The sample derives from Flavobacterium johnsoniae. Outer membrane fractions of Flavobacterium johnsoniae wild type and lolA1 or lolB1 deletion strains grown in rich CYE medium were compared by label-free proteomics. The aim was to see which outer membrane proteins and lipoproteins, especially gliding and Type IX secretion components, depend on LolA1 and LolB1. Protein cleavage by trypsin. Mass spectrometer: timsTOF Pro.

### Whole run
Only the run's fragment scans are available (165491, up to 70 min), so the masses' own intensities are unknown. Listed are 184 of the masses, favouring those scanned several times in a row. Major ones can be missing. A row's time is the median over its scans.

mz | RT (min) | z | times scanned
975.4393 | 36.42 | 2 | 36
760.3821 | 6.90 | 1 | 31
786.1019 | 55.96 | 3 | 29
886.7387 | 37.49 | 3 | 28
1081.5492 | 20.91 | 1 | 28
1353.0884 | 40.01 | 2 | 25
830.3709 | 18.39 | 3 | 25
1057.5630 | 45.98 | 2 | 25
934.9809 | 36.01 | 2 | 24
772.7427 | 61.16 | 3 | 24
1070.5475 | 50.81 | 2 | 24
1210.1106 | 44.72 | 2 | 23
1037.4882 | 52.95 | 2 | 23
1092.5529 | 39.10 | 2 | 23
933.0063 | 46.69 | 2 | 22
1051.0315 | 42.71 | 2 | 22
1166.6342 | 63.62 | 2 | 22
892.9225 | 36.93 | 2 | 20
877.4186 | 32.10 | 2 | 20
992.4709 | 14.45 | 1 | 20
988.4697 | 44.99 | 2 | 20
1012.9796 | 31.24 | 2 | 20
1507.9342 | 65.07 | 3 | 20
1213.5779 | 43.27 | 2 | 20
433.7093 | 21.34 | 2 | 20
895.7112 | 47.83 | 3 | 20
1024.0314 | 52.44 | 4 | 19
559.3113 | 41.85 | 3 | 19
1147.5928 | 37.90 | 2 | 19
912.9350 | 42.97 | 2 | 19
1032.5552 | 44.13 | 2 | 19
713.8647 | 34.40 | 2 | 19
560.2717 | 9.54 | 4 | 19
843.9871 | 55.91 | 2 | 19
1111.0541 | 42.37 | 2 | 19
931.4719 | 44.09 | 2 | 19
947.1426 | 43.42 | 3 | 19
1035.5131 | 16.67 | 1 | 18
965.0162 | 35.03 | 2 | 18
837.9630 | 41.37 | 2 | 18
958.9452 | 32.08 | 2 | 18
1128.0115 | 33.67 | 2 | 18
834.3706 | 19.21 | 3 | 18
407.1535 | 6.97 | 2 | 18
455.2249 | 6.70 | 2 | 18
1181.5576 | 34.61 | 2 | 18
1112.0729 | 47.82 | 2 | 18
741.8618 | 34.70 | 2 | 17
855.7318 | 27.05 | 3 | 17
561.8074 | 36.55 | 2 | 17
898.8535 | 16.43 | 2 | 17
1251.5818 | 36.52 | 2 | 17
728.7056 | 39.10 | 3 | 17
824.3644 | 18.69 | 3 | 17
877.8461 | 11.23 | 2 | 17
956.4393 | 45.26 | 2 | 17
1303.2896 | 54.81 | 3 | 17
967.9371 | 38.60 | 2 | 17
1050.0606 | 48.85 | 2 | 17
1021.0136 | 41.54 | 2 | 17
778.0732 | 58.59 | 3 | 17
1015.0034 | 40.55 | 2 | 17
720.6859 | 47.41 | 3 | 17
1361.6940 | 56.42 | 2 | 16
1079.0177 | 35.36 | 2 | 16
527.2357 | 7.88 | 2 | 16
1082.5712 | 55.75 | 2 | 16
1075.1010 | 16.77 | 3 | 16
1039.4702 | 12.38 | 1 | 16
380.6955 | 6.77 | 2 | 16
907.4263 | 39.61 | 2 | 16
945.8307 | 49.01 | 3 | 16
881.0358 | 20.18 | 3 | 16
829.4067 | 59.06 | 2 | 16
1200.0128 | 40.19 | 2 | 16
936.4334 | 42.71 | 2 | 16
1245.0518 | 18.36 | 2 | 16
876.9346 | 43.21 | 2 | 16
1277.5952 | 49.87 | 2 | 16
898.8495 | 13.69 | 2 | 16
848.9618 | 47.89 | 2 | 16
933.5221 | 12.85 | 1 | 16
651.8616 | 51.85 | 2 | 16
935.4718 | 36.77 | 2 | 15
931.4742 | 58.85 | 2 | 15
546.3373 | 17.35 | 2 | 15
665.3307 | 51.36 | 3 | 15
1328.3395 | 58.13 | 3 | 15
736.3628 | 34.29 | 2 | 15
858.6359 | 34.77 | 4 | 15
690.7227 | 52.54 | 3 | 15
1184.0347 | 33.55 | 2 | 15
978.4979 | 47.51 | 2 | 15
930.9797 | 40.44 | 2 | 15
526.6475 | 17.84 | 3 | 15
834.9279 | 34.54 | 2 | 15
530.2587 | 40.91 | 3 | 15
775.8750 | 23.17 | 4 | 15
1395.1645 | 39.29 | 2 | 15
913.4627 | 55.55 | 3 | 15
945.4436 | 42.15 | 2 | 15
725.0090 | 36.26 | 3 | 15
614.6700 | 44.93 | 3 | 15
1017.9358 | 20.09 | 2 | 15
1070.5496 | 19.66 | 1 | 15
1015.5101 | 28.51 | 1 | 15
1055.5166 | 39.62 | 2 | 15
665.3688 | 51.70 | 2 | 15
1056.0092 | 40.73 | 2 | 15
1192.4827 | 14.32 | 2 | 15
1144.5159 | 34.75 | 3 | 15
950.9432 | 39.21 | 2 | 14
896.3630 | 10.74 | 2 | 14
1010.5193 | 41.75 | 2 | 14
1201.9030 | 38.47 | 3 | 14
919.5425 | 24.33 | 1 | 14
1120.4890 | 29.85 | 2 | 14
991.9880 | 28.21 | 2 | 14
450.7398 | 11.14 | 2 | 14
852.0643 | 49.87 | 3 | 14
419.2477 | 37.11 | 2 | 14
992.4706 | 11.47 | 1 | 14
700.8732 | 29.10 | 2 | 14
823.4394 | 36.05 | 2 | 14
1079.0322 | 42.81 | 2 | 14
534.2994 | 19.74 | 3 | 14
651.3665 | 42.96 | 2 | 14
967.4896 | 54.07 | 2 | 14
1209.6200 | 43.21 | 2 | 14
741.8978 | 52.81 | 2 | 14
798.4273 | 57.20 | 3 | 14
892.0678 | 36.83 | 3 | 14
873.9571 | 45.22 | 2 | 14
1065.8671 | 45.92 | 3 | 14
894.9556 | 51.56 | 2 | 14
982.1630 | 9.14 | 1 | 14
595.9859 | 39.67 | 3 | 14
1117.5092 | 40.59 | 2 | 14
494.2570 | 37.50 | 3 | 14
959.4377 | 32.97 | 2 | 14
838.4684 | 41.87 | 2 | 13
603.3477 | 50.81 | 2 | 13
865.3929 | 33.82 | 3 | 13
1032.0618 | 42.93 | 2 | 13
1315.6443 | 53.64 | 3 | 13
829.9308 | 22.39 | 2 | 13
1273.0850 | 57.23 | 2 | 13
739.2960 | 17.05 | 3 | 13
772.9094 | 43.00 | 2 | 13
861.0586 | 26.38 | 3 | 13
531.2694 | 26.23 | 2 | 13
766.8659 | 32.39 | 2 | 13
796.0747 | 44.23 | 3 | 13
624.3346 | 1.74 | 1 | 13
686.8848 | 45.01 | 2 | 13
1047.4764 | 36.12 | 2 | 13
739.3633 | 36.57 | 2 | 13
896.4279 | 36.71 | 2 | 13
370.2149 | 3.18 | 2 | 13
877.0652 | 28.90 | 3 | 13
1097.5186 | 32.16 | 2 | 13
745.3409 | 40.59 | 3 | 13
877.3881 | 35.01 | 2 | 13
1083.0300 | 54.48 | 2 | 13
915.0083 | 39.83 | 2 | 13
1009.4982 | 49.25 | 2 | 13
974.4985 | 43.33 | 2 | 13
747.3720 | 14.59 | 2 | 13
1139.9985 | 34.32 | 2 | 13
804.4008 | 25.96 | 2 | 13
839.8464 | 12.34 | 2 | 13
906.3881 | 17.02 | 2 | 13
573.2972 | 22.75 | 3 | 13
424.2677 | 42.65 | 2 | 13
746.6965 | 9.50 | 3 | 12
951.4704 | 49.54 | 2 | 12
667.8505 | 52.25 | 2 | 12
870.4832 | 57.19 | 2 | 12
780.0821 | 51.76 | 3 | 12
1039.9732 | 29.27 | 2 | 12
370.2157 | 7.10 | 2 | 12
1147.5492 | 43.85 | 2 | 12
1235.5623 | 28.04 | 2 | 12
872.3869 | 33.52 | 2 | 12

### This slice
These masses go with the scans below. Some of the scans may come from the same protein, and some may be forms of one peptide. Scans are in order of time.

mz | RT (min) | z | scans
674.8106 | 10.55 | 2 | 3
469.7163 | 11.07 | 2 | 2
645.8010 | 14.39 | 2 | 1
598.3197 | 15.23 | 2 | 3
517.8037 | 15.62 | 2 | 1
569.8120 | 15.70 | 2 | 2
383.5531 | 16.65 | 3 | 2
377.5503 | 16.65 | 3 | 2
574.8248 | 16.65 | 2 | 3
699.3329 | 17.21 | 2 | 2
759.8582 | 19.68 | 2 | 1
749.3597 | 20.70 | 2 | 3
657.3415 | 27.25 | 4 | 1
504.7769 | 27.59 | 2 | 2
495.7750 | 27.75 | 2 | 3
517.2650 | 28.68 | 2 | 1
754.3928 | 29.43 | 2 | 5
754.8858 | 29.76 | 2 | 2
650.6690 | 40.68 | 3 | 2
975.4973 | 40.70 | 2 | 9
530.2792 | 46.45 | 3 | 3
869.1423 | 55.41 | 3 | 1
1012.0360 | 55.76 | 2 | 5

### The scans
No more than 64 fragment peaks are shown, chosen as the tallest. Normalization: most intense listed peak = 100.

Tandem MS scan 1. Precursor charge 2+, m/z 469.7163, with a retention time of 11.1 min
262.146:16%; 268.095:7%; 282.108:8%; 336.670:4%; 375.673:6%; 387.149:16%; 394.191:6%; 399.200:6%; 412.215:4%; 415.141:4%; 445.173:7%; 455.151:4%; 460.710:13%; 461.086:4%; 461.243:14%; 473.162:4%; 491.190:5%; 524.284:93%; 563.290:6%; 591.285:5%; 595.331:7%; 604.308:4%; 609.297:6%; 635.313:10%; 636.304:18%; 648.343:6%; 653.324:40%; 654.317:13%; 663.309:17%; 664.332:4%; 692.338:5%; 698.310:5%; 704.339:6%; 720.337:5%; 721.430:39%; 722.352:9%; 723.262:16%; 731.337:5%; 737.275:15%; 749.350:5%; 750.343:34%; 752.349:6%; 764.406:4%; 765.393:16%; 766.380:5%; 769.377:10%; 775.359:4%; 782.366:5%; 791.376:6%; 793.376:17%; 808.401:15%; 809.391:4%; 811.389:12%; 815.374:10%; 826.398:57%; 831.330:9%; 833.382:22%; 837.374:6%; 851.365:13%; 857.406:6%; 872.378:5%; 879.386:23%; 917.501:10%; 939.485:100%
Peptide: SES(-18.01)EYVSR (confidence 75%); or SE(-18.01)SEYVSR (confidence 10%); or S(-18.01)ESEYVSR (confidence 5%)
The site of the modification is ambiguous.
Source protein: TonB-dependent siderophore receptor (Fjoh_4221, A5FC34)
Fragment ions (best match): y_2 262.146; b_3-H2O 268.095; a_4 387.149; b_4 415.141; prec-H2O++ 460.710; y_4 524.284; y_5-H2O 635.313; y_5-NH3 636.304; y_5 653.324; y_6-H2O 704.339; y_6 722.352; y_7-H2O 833.382

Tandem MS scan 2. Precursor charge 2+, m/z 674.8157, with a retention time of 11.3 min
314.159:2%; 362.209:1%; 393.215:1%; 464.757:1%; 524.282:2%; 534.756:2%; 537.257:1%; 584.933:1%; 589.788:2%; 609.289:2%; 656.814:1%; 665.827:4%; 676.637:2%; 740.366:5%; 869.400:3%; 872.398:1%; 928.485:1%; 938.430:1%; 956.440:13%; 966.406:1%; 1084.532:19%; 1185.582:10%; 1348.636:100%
Peptide: YTKSESEYVSR (confidence 90%)
Source protein: TonB-dependent siderophore receptor (Fjoh_4221, A5FC34)
Fragment ions: b_3 393.215; y_4 524.282; b_5 609.289; prec-H2O++ 665.827; y_6 740.366; y_7 869.400; y_8-H2O 938.430; y_8 956.440; y_9 1084.532; y_10 1185.582; prec 1348.636

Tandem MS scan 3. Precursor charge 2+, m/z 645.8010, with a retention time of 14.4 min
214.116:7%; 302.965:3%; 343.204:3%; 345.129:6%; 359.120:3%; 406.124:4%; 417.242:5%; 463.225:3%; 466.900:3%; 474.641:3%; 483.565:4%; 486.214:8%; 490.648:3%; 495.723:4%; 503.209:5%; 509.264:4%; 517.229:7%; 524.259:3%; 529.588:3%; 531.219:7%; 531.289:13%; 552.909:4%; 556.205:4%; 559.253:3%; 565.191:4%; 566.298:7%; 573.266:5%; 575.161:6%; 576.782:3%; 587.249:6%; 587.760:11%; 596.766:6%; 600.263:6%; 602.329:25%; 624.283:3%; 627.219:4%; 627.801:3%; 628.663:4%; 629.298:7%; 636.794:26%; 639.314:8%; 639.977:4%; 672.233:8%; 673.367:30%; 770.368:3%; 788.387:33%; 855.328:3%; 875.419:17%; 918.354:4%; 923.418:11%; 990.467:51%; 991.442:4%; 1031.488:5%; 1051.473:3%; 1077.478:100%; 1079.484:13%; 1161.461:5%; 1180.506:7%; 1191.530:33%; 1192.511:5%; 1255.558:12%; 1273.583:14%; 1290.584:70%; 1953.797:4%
Peptide: VNSN(+0.98)SDAANLER (confidence 98%)
Source protein: TonB-dependent siderophore receptor (Fjoh_4221, A5FC34)
Fragment ions: b_2 214.116; y_3 417.242; y_9++ 495.723; b_5 503.209; y_4 531.289; y_11-H2O++ 587.249; y_11-NH3++ 587.760; y_5 602.329; prec-H2O++ 636.794; y_6 673.367; y_7-H2O 770.368; y_7 788.387; y_8 875.419; y_9 990.467; y_10 1077.478; y_11 1191.530; prec 1290.584

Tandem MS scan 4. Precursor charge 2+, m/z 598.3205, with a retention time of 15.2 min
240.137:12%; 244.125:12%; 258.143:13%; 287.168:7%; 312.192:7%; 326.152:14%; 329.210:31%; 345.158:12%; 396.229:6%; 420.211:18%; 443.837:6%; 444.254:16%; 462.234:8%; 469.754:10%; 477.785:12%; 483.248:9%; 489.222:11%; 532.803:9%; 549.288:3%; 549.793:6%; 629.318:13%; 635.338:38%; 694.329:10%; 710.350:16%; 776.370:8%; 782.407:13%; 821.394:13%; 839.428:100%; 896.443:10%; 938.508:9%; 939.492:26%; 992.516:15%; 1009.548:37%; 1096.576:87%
Peptide: VSAVGFSSK(+57.02)EK (confidence 55%); or VSAVGFSSKEK(+57.02) (confidence 10%); or VSAVGFSSKE(+57.02)K (confidence 5%)
The site of the modification is ambiguous.
Source protein: TonB-dependent siderophore receptor (Fjoh_4221, A5FC34), if the peptide is right
Fragment ions (best match): b_3-H2O 240.137; b_3 258.143; b_5-H2O 396.229; y_7++ 420.211; y_3-NH3 444.254; y_8++ 469.754; y_5 635.338; y_6 782.407; y_7 839.428; y_8 938.508; y_9-NH3 992.516; y_9 1009.548; y_10 1096.576

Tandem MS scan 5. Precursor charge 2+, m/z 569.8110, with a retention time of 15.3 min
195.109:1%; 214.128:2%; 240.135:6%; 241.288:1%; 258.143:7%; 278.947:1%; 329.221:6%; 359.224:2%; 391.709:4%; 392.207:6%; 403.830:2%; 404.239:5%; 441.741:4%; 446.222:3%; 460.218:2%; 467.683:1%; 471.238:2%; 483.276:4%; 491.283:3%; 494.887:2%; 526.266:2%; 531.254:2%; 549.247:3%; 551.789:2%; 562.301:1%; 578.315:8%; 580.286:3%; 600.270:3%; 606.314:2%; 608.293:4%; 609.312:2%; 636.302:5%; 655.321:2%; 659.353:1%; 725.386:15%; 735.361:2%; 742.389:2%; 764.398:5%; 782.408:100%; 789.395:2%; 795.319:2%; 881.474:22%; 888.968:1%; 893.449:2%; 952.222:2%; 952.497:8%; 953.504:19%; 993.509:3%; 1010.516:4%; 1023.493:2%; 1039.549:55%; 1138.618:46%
Peptide: VSAVGFSSKEK (confidence 99%)
Source protein: TonB-dependent siderophore receptor (Fjoh_4221, A5FC34)
Fragment ions: b_3-H2O 240.135; b_3 258.143; y_7++ 391.709; y_4 491.283; y_5 578.315; y_6 725.386; b_8 735.361; y_7-H2O 764.398; y_7 782.408; y_8 881.474; y_9 952.497; y_10 1039.549; prec 1138.618

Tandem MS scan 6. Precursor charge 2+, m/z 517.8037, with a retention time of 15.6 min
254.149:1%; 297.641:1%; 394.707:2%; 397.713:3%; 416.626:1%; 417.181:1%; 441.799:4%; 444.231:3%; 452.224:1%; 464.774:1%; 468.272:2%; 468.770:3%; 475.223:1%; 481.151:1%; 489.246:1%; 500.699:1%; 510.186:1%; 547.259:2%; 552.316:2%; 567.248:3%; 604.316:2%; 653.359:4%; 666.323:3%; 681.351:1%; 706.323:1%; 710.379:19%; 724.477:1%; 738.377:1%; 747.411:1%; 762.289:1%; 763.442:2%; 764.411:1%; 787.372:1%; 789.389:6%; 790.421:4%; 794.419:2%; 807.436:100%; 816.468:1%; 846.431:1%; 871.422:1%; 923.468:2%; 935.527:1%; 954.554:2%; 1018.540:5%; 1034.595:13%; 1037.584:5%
Peptide: VKPGTYTIR (confidence 99%)
Source protein: TonB-dependent siderophore receptor (Fjoh_4221, A5FC34)
Fragment ions: y_8++ 468.272; y_4 552.316; y_5 653.359; y_6 710.379; b_7 747.411; y_7-NH3 790.421; y_7 807.436; y_8 935.527; prec 1034.595

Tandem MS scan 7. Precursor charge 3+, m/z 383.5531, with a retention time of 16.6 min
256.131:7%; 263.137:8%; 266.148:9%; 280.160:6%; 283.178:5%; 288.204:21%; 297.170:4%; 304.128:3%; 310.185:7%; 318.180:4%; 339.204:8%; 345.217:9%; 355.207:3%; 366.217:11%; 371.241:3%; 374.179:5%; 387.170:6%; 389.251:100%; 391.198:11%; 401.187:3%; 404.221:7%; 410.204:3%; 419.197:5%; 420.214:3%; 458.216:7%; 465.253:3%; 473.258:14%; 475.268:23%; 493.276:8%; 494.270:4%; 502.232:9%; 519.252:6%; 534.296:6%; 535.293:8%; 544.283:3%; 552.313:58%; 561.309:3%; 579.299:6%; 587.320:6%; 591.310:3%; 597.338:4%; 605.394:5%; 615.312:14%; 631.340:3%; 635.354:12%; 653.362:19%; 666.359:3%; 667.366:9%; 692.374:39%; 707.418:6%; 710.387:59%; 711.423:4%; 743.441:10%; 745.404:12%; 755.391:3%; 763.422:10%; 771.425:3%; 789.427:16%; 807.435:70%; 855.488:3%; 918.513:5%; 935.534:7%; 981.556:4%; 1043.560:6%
Against scan 6, the neutral mass is about 114.04 Da heavier. The peaks in common include scan 6's y_4, y_5, y_6, y_7 and y_8.
Peptide: NVKPGTYTIR (confidence 99%)
Source protein: TonB-dependent siderophore receptor (Fjoh_4221, A5FC34)
Fragment ions: int PGT 256.131; int KPG 283.178; y_2 288.204; y_5-H2O++ 318.180; y_3-H2O 371.241; y_3 389.251; y_7++ 404.221; y_4-H2O 534.296; y_4-NH3 535.293; y_4 552.313; b_6 597.338; y_5-H2O 635.354; y_5 653.362; y_6-H2O 692.374; y_6 710.387; y_7-H2O 789.427; y_7 807.435; y_8-NH3 918.513; y_8 935.534

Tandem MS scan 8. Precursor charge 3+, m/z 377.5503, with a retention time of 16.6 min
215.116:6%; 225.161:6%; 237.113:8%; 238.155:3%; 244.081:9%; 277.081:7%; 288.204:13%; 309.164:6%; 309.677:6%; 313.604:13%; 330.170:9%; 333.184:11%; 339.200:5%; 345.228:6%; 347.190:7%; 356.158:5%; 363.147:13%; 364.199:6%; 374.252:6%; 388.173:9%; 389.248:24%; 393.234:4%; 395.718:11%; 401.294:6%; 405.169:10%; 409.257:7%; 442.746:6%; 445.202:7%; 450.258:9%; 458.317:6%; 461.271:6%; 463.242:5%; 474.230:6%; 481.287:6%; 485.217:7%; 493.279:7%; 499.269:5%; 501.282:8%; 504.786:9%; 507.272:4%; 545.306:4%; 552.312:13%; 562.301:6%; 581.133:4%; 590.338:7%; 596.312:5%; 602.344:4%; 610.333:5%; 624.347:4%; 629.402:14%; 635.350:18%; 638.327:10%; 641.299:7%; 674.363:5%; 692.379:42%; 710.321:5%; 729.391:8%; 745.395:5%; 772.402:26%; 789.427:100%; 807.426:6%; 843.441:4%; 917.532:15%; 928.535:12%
Compared with scan 7, the neutral mass is about 18.01 Da lighter. The peaks in common include that scan's y_2, y_3 and y_4. Shifted by that mass: that scan's y_5 to 635.350, y_6 to 692.379, y_7 to 789.427, y_8 to 917.532.
Peptide: NVKPGT(-18.01)YTIR (confidence 90%)
Source protein: TonB-dependent siderophore receptor (Fjoh_4221, A5FC34)
Fragment ions: y_2 288.204; y_3 389.248; y_8-H2O++ 450.258; y_4 552.312; b_6-NH3 562.301; y_5 635.350; y_6-H2O 674.363; y_6 692.379; y_7-NH3 772.402; y_7 789.427; b_8 843.441; y_8 917.532

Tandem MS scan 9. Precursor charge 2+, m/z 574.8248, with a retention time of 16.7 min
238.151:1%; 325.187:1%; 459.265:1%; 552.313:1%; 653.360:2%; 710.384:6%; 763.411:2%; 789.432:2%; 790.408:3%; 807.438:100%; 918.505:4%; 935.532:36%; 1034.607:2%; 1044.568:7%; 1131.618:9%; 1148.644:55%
Same neutral mass as scan 7, at another charge and at about the same time. Shared peaks include that scan's y_4, y_5, y_6, y_7 and y_8.
Peptide: NVKPGTYTIR (confidence 99%)
Source protein: TonB-dependent siderophore receptor (Fjoh_4221, A5FC34)
Fragment ions: b_3-NH3 325.187; y_8-H2O++ 459.265; y_4 552.313; y_5 653.360; y_6 710.384; y_7-H2O 789.432; y_7-NH3 790.408; y_7 807.438; y_8-NH3 918.505; y_8 935.532; y_9 1034.607; prec 1148.644

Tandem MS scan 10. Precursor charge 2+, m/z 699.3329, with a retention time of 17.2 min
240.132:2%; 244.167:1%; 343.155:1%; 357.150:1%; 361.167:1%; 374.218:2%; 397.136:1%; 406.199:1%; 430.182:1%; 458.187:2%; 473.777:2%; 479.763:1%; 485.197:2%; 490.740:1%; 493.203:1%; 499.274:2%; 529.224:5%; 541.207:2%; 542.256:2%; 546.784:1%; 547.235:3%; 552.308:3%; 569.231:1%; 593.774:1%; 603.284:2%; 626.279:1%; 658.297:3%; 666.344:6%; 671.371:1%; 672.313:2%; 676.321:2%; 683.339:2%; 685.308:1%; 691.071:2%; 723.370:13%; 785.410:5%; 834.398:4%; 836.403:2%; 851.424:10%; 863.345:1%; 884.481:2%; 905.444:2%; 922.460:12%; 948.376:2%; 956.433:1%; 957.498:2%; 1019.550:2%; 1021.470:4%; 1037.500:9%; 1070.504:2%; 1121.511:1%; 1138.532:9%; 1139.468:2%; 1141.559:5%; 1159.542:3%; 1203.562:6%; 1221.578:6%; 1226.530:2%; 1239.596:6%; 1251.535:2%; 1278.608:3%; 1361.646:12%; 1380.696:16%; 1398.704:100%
Peptide: GTTTDAQGNYEIK (confidence 99%)
Source protein: TonB-dependent siderophore receptor (Fjoh_4221, A5FC34)
Fragment ions: b_4-H2O 343.155; b_4 361.167; int YEI 406.199; b_5-H2O 458.187; b_6-H2O 529.224; b_6 547.235; y_4 552.308; y_5 666.344; y_6 723.370; y_7-NH3 834.398; y_7 851.424; y_8-NH3 905.444; y_8 922.460; y_9 1037.500; y_10-NH3 1121.511; y_10 1138.532; y_11-H2O 1221.578; y_11 1239.596; b_12 1251.535

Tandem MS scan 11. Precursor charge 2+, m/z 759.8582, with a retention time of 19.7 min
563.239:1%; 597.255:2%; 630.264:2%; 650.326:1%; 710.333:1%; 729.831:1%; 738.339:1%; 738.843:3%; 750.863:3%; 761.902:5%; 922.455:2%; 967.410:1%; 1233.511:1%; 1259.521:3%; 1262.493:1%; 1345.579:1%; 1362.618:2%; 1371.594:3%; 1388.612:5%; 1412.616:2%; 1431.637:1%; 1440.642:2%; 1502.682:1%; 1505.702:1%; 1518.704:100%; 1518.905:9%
Peptide: VGTTTDAQGNYEIK with a sodium ion in place of a proton (+21.982 Da); the site is not settled (confidence 40%)
Source protein: TonB-dependent siderophore receptor (Fjoh_4221, A5FC34), if the peptide is right
Fragment ions: b_6 597.255; y_13++ 710.333; prec-H2O++ 750.863; y_8 922.455; b_10 967.410; b_12 1259.521; y_12-NH3 1345.579; y_12 1362.618; prec 1518.704

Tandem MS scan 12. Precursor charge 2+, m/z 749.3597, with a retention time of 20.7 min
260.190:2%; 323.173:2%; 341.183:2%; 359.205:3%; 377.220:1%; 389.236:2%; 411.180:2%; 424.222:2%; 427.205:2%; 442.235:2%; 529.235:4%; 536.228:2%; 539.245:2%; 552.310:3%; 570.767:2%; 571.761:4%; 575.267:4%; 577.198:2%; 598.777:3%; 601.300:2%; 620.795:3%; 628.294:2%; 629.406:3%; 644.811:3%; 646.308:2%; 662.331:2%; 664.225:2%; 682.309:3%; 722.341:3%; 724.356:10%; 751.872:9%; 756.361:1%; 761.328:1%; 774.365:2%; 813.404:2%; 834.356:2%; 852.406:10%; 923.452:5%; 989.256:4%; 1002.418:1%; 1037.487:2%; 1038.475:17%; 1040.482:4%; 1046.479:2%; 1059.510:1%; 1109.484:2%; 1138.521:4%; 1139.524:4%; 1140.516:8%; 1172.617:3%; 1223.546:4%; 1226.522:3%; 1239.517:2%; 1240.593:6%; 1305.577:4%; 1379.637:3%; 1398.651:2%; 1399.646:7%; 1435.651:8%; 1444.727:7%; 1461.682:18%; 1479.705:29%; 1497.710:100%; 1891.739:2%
Peptide: VGTTTDAQGN(+0.98)YEIK (confidence 95%)
Source protein: TonB-dependent siderophore receptor (Fjoh_4221, A5FC34)
Fragment ions: b_4-H2O 341.183; y_3 389.236; b_5-H2O 442.235; y_4 552.310; b_6 575.267; y_11++ 620.795; b_7-H2O 628.294; b_7 646.308; y_6 724.356; b_8-H2O 756.361; b_8 774.365; y_7 852.406; y_8 923.452; y_9 1038.475; b_11 1109.484; y_10 1139.524; y_11-NH3 1223.546; y_11 1240.593; y_13 1398.651; prec 1497.710

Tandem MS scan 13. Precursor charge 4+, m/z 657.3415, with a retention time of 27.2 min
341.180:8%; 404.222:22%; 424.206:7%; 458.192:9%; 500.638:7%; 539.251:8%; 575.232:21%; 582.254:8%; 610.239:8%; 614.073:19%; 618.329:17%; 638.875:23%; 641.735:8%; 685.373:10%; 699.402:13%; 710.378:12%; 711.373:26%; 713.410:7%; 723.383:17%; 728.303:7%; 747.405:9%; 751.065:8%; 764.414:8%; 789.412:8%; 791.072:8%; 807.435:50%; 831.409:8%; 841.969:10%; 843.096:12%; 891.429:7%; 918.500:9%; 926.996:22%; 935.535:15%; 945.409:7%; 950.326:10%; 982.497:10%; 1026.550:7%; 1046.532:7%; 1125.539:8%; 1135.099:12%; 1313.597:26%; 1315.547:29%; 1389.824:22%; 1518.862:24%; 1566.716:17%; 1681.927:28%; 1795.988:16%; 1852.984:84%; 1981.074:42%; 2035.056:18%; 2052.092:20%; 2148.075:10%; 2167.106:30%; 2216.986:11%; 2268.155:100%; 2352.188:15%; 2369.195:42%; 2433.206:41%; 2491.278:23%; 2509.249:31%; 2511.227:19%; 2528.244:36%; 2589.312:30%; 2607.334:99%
Compared with scan 7, this peptide measures about 1477.70 Da heavier. The peaks in common include that scan's y_6, y_7, y_7++ and y_8.
Peptide: VGTTTDAQGNYEIKNVKPGTYTIR (confidence 99%)
Source protein: TonB-dependent siderophore receptor (Fjoh_4221, A5FC34)
Fragment ions: b_4-H2O 341.180; y_7++ 404.222; y_16+++ 618.329; y_11++ 638.875; y_6 710.378; y_7-H2O 789.412; y_7 807.435; y_23+++ 843.096; y_8-NH3 918.500; y_16++ 926.996; y_8 935.535; b_10 945.409; y_17-NH3++ 982.497; y_18++ 1026.550; y_12 1389.824; y_13 1518.862; y_14 1681.927; y_15 1795.988; y_16 1852.984; y_17 1981.074; y_18-NH3 2035.056; y_18 2052.092; y_19 2167.106; y_20 2268.155; y_21-NH3 2352.188; y_21 2369.195; y_23-H2O 2509.249

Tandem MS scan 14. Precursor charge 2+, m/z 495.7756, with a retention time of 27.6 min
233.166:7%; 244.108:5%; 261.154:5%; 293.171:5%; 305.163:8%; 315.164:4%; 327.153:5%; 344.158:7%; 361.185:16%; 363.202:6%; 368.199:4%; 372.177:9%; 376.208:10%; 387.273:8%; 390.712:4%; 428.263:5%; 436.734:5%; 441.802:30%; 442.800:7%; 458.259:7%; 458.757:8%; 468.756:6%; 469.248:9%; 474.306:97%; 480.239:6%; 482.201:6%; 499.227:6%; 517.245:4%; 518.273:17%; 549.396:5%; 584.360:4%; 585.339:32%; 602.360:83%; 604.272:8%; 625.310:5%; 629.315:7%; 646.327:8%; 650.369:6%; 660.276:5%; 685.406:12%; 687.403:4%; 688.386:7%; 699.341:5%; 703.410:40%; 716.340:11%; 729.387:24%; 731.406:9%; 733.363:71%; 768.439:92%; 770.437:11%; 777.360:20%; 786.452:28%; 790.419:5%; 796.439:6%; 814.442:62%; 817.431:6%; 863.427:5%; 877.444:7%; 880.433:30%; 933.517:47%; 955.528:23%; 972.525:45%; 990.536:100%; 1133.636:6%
Peptide: GFT(-18.01)TQSLVR (confidence 80%); or GFTT(-18.01)QSLVR (confidence 10%)
The site of the modification is ambiguous.
Source protein: TonB-dependent siderophore receptor (Fjoh_4221, A5FC34)
Fragment ions (best match): y_5-NH3++ 293.171; y_3 387.273; y_8-H2O++ 458.259; y_8-NH3++ 458.757; y_4 474.306; b_5-H2O 499.227; b_5 517.245; y_5-H2O 584.360; y_5-NH3 585.339; y_5 602.360; b_6 604.272; y_6-H2O 685.406; b_7-H2O 699.341; y_6 703.410; y_7-H2O 768.439; y_7 786.452; y_8 933.517; prec 990.536

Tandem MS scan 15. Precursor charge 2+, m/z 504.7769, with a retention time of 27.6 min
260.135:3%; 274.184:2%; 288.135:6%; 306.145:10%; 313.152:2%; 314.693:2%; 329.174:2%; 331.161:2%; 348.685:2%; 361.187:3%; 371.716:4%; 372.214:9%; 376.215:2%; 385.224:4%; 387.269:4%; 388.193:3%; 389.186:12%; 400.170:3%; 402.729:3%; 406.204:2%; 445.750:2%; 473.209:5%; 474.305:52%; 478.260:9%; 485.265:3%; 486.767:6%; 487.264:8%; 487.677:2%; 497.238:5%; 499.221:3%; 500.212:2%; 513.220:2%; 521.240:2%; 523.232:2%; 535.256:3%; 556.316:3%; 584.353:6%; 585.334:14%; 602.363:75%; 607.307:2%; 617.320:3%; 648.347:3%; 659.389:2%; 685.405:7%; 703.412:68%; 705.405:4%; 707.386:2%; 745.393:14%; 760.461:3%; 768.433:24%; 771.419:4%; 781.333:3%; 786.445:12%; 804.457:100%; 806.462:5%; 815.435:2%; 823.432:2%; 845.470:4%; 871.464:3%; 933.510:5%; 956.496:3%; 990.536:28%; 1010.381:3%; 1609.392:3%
Peptide: GFTTQSLVR (confidence 99%)
Source protein: TonB-dependent siderophore receptor (Fjoh_4221, A5FC34)
Fragment ions: y_2 274.184; b_3-H2O 288.135; b_3 306.145; int TTQ-H2O 313.152; int TTQ 331.161; y_3 387.269; b_4-H2O 389.186; y_7++ 402.729; y_4 474.305; b_5 535.256; y_5-H2O 584.353; y_5-NH3 585.334; y_5 602.363; y_6-H2O 685.405; y_6 703.412; y_7-H2O 786.445; y_7 804.457; y_8-H2O 933.510

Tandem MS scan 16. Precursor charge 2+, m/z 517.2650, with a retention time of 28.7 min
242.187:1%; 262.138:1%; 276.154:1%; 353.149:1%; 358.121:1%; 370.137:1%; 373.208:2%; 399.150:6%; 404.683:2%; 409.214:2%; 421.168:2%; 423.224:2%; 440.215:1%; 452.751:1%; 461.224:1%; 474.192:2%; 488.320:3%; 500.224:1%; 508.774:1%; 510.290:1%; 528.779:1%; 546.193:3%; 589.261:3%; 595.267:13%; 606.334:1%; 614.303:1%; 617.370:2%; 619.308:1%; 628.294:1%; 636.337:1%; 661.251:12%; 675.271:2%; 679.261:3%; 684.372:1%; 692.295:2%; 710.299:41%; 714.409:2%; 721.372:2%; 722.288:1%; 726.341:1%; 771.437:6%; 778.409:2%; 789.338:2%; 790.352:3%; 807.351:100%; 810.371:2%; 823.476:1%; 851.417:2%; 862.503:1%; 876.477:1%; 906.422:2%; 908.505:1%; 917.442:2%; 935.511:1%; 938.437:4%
Peptide: LLPGEDFDK (confidence 99%)
Source protein: a variant or close relative of TonB-dependent siderophore receptor (Fjoh_4221, A5FC34)
Fragment ions: y_2 262.138; int PGED 399.150; y_3 409.214; b_5 510.290; y_6-H2O 692.295; y_6 710.299; y_7-H2O 789.338; y_7 807.351

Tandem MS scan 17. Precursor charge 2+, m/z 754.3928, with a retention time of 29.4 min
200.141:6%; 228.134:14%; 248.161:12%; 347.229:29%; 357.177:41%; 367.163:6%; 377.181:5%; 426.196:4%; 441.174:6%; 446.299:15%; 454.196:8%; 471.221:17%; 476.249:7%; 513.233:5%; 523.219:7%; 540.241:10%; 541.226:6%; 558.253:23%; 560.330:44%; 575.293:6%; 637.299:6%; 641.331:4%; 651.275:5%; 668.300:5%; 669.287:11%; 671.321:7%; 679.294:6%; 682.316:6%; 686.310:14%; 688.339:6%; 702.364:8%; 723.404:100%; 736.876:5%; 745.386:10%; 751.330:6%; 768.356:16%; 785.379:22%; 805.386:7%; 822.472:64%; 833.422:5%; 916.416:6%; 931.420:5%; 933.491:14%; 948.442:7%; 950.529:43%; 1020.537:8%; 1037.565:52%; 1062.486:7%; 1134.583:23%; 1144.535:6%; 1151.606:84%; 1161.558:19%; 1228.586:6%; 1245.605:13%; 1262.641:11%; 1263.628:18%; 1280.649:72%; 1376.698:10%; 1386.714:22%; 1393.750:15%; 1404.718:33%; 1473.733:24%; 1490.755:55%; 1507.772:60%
Peptide: NLENSQVYNVVTK (confidence 99%)
Source protein: TonB-dependent siderophore receptor (Fjoh_4221, A5FC34)
Fragment ions: a_2 200.141; b_2 228.134; y_2 248.161; y_3 347.229; b_3 357.177; int VYN 377.181; y_4 446.299; b_4-NH3 454.196; b_4 471.221; int VYNV 476.249; b_5-H2O 540.241; b_5-NH3 541.226; b_5 558.253; b_6-H2O 668.300; b_6-NH3 669.287; b_6 686.310; y_6 723.404; prec-H2O++ 745.386; b_7-NH3 768.356; b_7 785.379; y_7 822.472; b_8-NH3 931.420; b_8 948.442; y_8 950.529; y_9-NH3 1020.537; y_9 1037.565; b_9 1062.486; y_10-NH3 1134.583; b_10-NH3 1144.535; y_10 1151.606; b_10 1161.558; y_11-H2O 1262.641; y_11-NH3 1263.628; y_11 1280.649; y_12-NH3 1376.698; prec 1507.772

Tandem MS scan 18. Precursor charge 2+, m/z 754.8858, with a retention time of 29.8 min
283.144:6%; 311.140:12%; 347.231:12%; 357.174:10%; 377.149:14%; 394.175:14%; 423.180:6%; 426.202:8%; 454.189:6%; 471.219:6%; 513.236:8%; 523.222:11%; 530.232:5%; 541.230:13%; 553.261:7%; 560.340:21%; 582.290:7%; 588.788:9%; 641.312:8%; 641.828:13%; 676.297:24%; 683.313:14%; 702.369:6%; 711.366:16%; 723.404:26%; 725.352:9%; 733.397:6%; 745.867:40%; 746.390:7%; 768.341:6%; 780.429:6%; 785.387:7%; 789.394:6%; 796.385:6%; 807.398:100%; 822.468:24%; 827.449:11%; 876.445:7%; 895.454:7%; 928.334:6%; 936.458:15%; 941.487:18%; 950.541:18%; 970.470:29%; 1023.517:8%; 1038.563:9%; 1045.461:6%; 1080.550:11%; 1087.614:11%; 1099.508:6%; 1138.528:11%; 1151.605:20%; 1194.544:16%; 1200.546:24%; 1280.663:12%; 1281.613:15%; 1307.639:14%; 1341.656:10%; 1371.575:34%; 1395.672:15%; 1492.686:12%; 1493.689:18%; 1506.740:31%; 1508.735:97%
Peptide: NLENSQVYNVVTK picked at isotope +1 (confidence 90%)
Source protein: TonB-dependent siderophore receptor (Fjoh_4221, A5FC34)
Fragment ions: y_3 347.231; b_3 357.174; b_4-NH3 454.189; b_4 471.219; b_5-NH3 541.230; y_5 560.340; y_6 723.404; prec-NH3++ 745.867; b_7-NH3 768.341; b_7 785.387; y_7 822.468; y_8 950.541; b_9-NH3 1045.461; y_10 1151.605; y_11 1280.663

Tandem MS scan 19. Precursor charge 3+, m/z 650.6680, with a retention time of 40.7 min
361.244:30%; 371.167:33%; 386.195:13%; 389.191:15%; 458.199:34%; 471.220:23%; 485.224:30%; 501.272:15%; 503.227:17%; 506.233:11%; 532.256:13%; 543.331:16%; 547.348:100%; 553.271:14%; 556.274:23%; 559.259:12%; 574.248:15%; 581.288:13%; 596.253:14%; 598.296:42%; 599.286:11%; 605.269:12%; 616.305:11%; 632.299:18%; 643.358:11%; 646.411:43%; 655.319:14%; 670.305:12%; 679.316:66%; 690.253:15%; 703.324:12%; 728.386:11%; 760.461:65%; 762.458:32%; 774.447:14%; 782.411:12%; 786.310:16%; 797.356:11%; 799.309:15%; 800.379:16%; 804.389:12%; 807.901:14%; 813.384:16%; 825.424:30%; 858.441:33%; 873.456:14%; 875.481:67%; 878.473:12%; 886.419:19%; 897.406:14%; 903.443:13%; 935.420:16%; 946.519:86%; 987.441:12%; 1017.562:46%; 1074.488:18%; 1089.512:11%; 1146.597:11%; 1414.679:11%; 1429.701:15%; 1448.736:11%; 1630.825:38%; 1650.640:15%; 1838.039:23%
Peptide: GMISLSTNEAADNVSVTLK (confidence 99%)
Source protein: TonB-dependent siderophore receptor (Fjoh_4221, A5FC34)
Fragment ions: y_3 361.244; b_4 389.191; y_5 547.348; y_6 646.411; y_7 760.461; b_8 804.389; y_8 875.481; y_9 946.519; b_10-NH3 987.441; y_10 1017.562; y_11 1146.597; y_14 1448.736; y_16-H2O 1630.825

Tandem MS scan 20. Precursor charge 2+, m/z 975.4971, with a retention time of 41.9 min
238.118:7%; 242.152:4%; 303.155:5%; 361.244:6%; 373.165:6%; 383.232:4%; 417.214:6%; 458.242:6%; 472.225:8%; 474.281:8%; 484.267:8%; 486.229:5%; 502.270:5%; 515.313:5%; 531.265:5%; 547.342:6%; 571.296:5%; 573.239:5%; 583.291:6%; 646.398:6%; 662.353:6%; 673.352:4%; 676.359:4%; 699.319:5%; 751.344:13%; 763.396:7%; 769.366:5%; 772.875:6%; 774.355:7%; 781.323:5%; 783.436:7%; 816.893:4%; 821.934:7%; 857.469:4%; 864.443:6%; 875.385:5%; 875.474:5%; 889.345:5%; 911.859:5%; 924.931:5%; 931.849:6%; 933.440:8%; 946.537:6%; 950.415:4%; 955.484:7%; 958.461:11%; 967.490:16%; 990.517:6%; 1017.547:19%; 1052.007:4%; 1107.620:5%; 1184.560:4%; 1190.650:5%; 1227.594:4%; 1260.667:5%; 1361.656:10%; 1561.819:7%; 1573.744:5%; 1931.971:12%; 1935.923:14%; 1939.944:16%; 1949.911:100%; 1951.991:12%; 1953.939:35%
Same neutral mass as scan 19, at another charge. The peaks in common include that scan's y_3, y_5, y_8, y_9 and y_10.
Peptide: GMISLSTNEAADNVSVTLK (confidence 90%)
Source protein: TonB-dependent siderophore receptor (Fjoh_4221, A5FC34)
Fragment ions: y_3 361.244; b_5-H2O 484.267; b_5 502.270; y_5 547.342; b_6-H2O 571.296; y_8-H2O 857.469; y_8 875.474; b_9 933.440; y_9 946.537; y_10 1017.547; y_12 1260.667; y_15 1561.819

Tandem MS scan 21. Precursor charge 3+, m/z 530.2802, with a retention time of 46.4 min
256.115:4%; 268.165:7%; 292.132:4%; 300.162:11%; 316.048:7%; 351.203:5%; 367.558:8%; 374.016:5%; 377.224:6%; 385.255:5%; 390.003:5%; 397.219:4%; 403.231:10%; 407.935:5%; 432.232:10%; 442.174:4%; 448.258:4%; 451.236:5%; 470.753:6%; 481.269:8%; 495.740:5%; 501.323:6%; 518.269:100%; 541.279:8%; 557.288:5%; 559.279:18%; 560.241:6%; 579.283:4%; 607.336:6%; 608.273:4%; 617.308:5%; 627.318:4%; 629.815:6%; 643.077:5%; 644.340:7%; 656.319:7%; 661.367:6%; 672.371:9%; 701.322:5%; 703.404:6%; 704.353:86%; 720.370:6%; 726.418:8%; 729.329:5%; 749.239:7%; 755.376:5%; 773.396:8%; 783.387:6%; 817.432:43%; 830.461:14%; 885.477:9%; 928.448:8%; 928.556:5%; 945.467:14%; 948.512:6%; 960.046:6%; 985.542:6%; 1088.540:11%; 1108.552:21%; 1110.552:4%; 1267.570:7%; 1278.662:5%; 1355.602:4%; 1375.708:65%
Peptide: NVPGLYQLWGATNR (confidence 99%)
Source protein: TonB-dependent siderophore receptor (Fjoh_4221, A5FC34)
Fragment ions: int PGL 268.165; b_5 481.269; y_5 518.269; b_6-NH3 627.318; b_6 644.340; int PGLYQL 672.371; y_6 704.353; b_7-NH3 755.376; y_7 817.432; b_8 885.477; y_9 1108.552; y_11 1278.662; y_12 1375.708

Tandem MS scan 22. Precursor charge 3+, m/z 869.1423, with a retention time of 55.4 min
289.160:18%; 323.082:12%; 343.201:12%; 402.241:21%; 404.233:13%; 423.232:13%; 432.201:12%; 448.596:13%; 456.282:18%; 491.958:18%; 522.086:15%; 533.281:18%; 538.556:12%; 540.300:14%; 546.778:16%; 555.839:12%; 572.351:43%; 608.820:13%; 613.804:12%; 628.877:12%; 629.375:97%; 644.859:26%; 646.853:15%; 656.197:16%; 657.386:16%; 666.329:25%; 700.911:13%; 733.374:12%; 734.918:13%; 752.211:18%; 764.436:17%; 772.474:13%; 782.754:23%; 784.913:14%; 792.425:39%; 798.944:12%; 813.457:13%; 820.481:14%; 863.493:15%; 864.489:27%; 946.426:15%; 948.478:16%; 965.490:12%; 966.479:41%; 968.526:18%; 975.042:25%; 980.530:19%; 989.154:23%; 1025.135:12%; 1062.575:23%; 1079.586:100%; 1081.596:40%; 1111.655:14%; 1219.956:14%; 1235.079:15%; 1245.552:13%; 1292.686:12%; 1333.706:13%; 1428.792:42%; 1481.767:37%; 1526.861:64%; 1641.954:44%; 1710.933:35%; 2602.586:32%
Peptide: IEVIKGPSATLFGNVLSSYGGLINR (confidence 90%)
Source protein: TonB-dependent siderophore receptor (Fjoh_4221, A5FC34)
Fragment ions: y_2 289.160; y_3 402.241; b_8-NH3++ 404.233; y_10++ 540.300; y_5 572.351; b_12++ 628.877; y_6 629.375; y_12++ 646.853; b_13++ 657.386; y_7 792.425; b_16++ 820.481; y_9-H2O 948.478; b_19-NH3++ 980.530; y_10-NH3 1062.575; y_10 1079.586; y_12 1292.686; b_15 1526.861; y_16 1710.933

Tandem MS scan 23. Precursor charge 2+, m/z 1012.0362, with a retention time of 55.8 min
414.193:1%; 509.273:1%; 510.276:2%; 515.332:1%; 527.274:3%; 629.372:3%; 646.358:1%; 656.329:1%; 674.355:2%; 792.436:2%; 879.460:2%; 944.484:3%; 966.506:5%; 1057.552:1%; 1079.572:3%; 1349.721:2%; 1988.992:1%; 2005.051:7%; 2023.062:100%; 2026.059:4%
Against scan 22, this peptide measures about 582.35 Da lighter. The peaks in common include scan 22's y_6, y_7 and y_10.
Peptide: GPSATLFGNVLSSYGGLINR (confidence 90%)
Source protein: TonB-dependent siderophore receptor (Fjoh_4221, A5FC34)
Fragment ions: b_5 414.193; b_6-H2O 509.273; y_4 515.332; b_6 527.274; y_6 629.372; a_7 646.358; b_7-H2O 656.329; b_7 674.355; y_7 792.436; y_8 879.460; b_10 944.484; y_9 966.506; b_11 1057.552; y_10 1079.572; y_13 1349.721; prec 2023.062

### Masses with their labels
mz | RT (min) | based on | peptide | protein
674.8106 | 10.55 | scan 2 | YTKSESEYVSR | TonB-dependent siderophore receptor (A5FC34)
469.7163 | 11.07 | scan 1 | SES(-18.01)EYVSR (site uncertain) | TonB-dependent siderophore receptor (A5FC34)
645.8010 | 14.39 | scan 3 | VNSN(+0.98)SDAANLER | TonB-dependent siderophore receptor (A5FC34)
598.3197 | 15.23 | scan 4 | VSAVGFSSK(+57.02)EK (uncertain) | TonB-dependent siderophore receptor (A5FC34), if the peptide is right
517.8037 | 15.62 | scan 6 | VKPGTYTIR | TonB-dependent siderophore receptor (A5FC34)
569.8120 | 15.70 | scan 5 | VSAVGFSSKEK | TonB-dependent siderophore receptor (A5FC34)
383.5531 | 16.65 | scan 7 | NVKPGTYTIR | TonB-dependent siderophore receptor (A5FC34)
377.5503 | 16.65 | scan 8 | NVKPGT(-18.01)YTIR | TonB-dependent siderophore receptor (A5FC34)
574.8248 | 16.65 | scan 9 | NVKPGTYTIR | TonB-dependent siderophore receptor (A5FC34)
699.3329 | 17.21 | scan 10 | GTTTDAQGNYEIK | TonB-dependent siderophore receptor (A5FC34)
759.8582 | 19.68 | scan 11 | VGTTTDAQGNYEIK + a sodium ion in place of a proton (+21.982 Da) (site open) (only a guess) | TonB-dependent siderophore receptor (A5FC34), if the peptide is right
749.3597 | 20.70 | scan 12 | VGTTTDAQGN(+0.98)YEIK | TonB-dependent siderophore receptor (A5FC34)
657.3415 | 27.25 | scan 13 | VGTTTDAQGNYEIKNVKPGTYTIR | TonB-dependent siderophore receptor (A5FC34)
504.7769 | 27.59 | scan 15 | GFTTQSLVR | TonB-dependent siderophore receptor (A5FC34)
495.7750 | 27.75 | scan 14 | GFT(-18.01)TQSLVR (site uncertain) | TonB-dependent siderophore receptor (A5FC34)
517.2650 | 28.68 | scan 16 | LLPGEDFDK | a variant or close relative of TonB-dependent siderophore receptor (A5FC34)
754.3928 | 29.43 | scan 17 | NLENSQVYNVVTK | TonB-dependent siderophore receptor (A5FC34)
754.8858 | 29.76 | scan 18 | NLENSQVYNVVTK picked at isotope +1 | TonB-dependent siderophore receptor (A5FC34)
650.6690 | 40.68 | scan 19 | GMISLSTNEAADNVSVTLK | TonB-dependent siderophore receptor (A5FC34)
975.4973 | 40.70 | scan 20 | GMISLSTNEAADNVSVTLK | TonB-dependent siderophore receptor (A5FC34)
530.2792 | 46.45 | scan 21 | NVPGLYQLWGATNR | TonB-dependent siderophore receptor (A5FC34)
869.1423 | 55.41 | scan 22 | IEVIKGPSATLFGNVLSSYGGLINR | TonB-dependent siderophore receptor (A5FC34)
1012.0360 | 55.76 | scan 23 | GPSATLFGNVLSSYGGLINR | TonB-dependent siderophore receptor (A5FC34)

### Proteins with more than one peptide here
- Scans 1, 2, 3, 5, 6, 7, 8, 9, 10, 12, 13, 14, 15, 16, 17, 18, 19, 20, 21, 22 and 23: 16 peptides of TonB-dependent siderophore receptor (Fjoh_4221, A5FC34) or of its close relatives. Scans 4 and 11 may belong here too.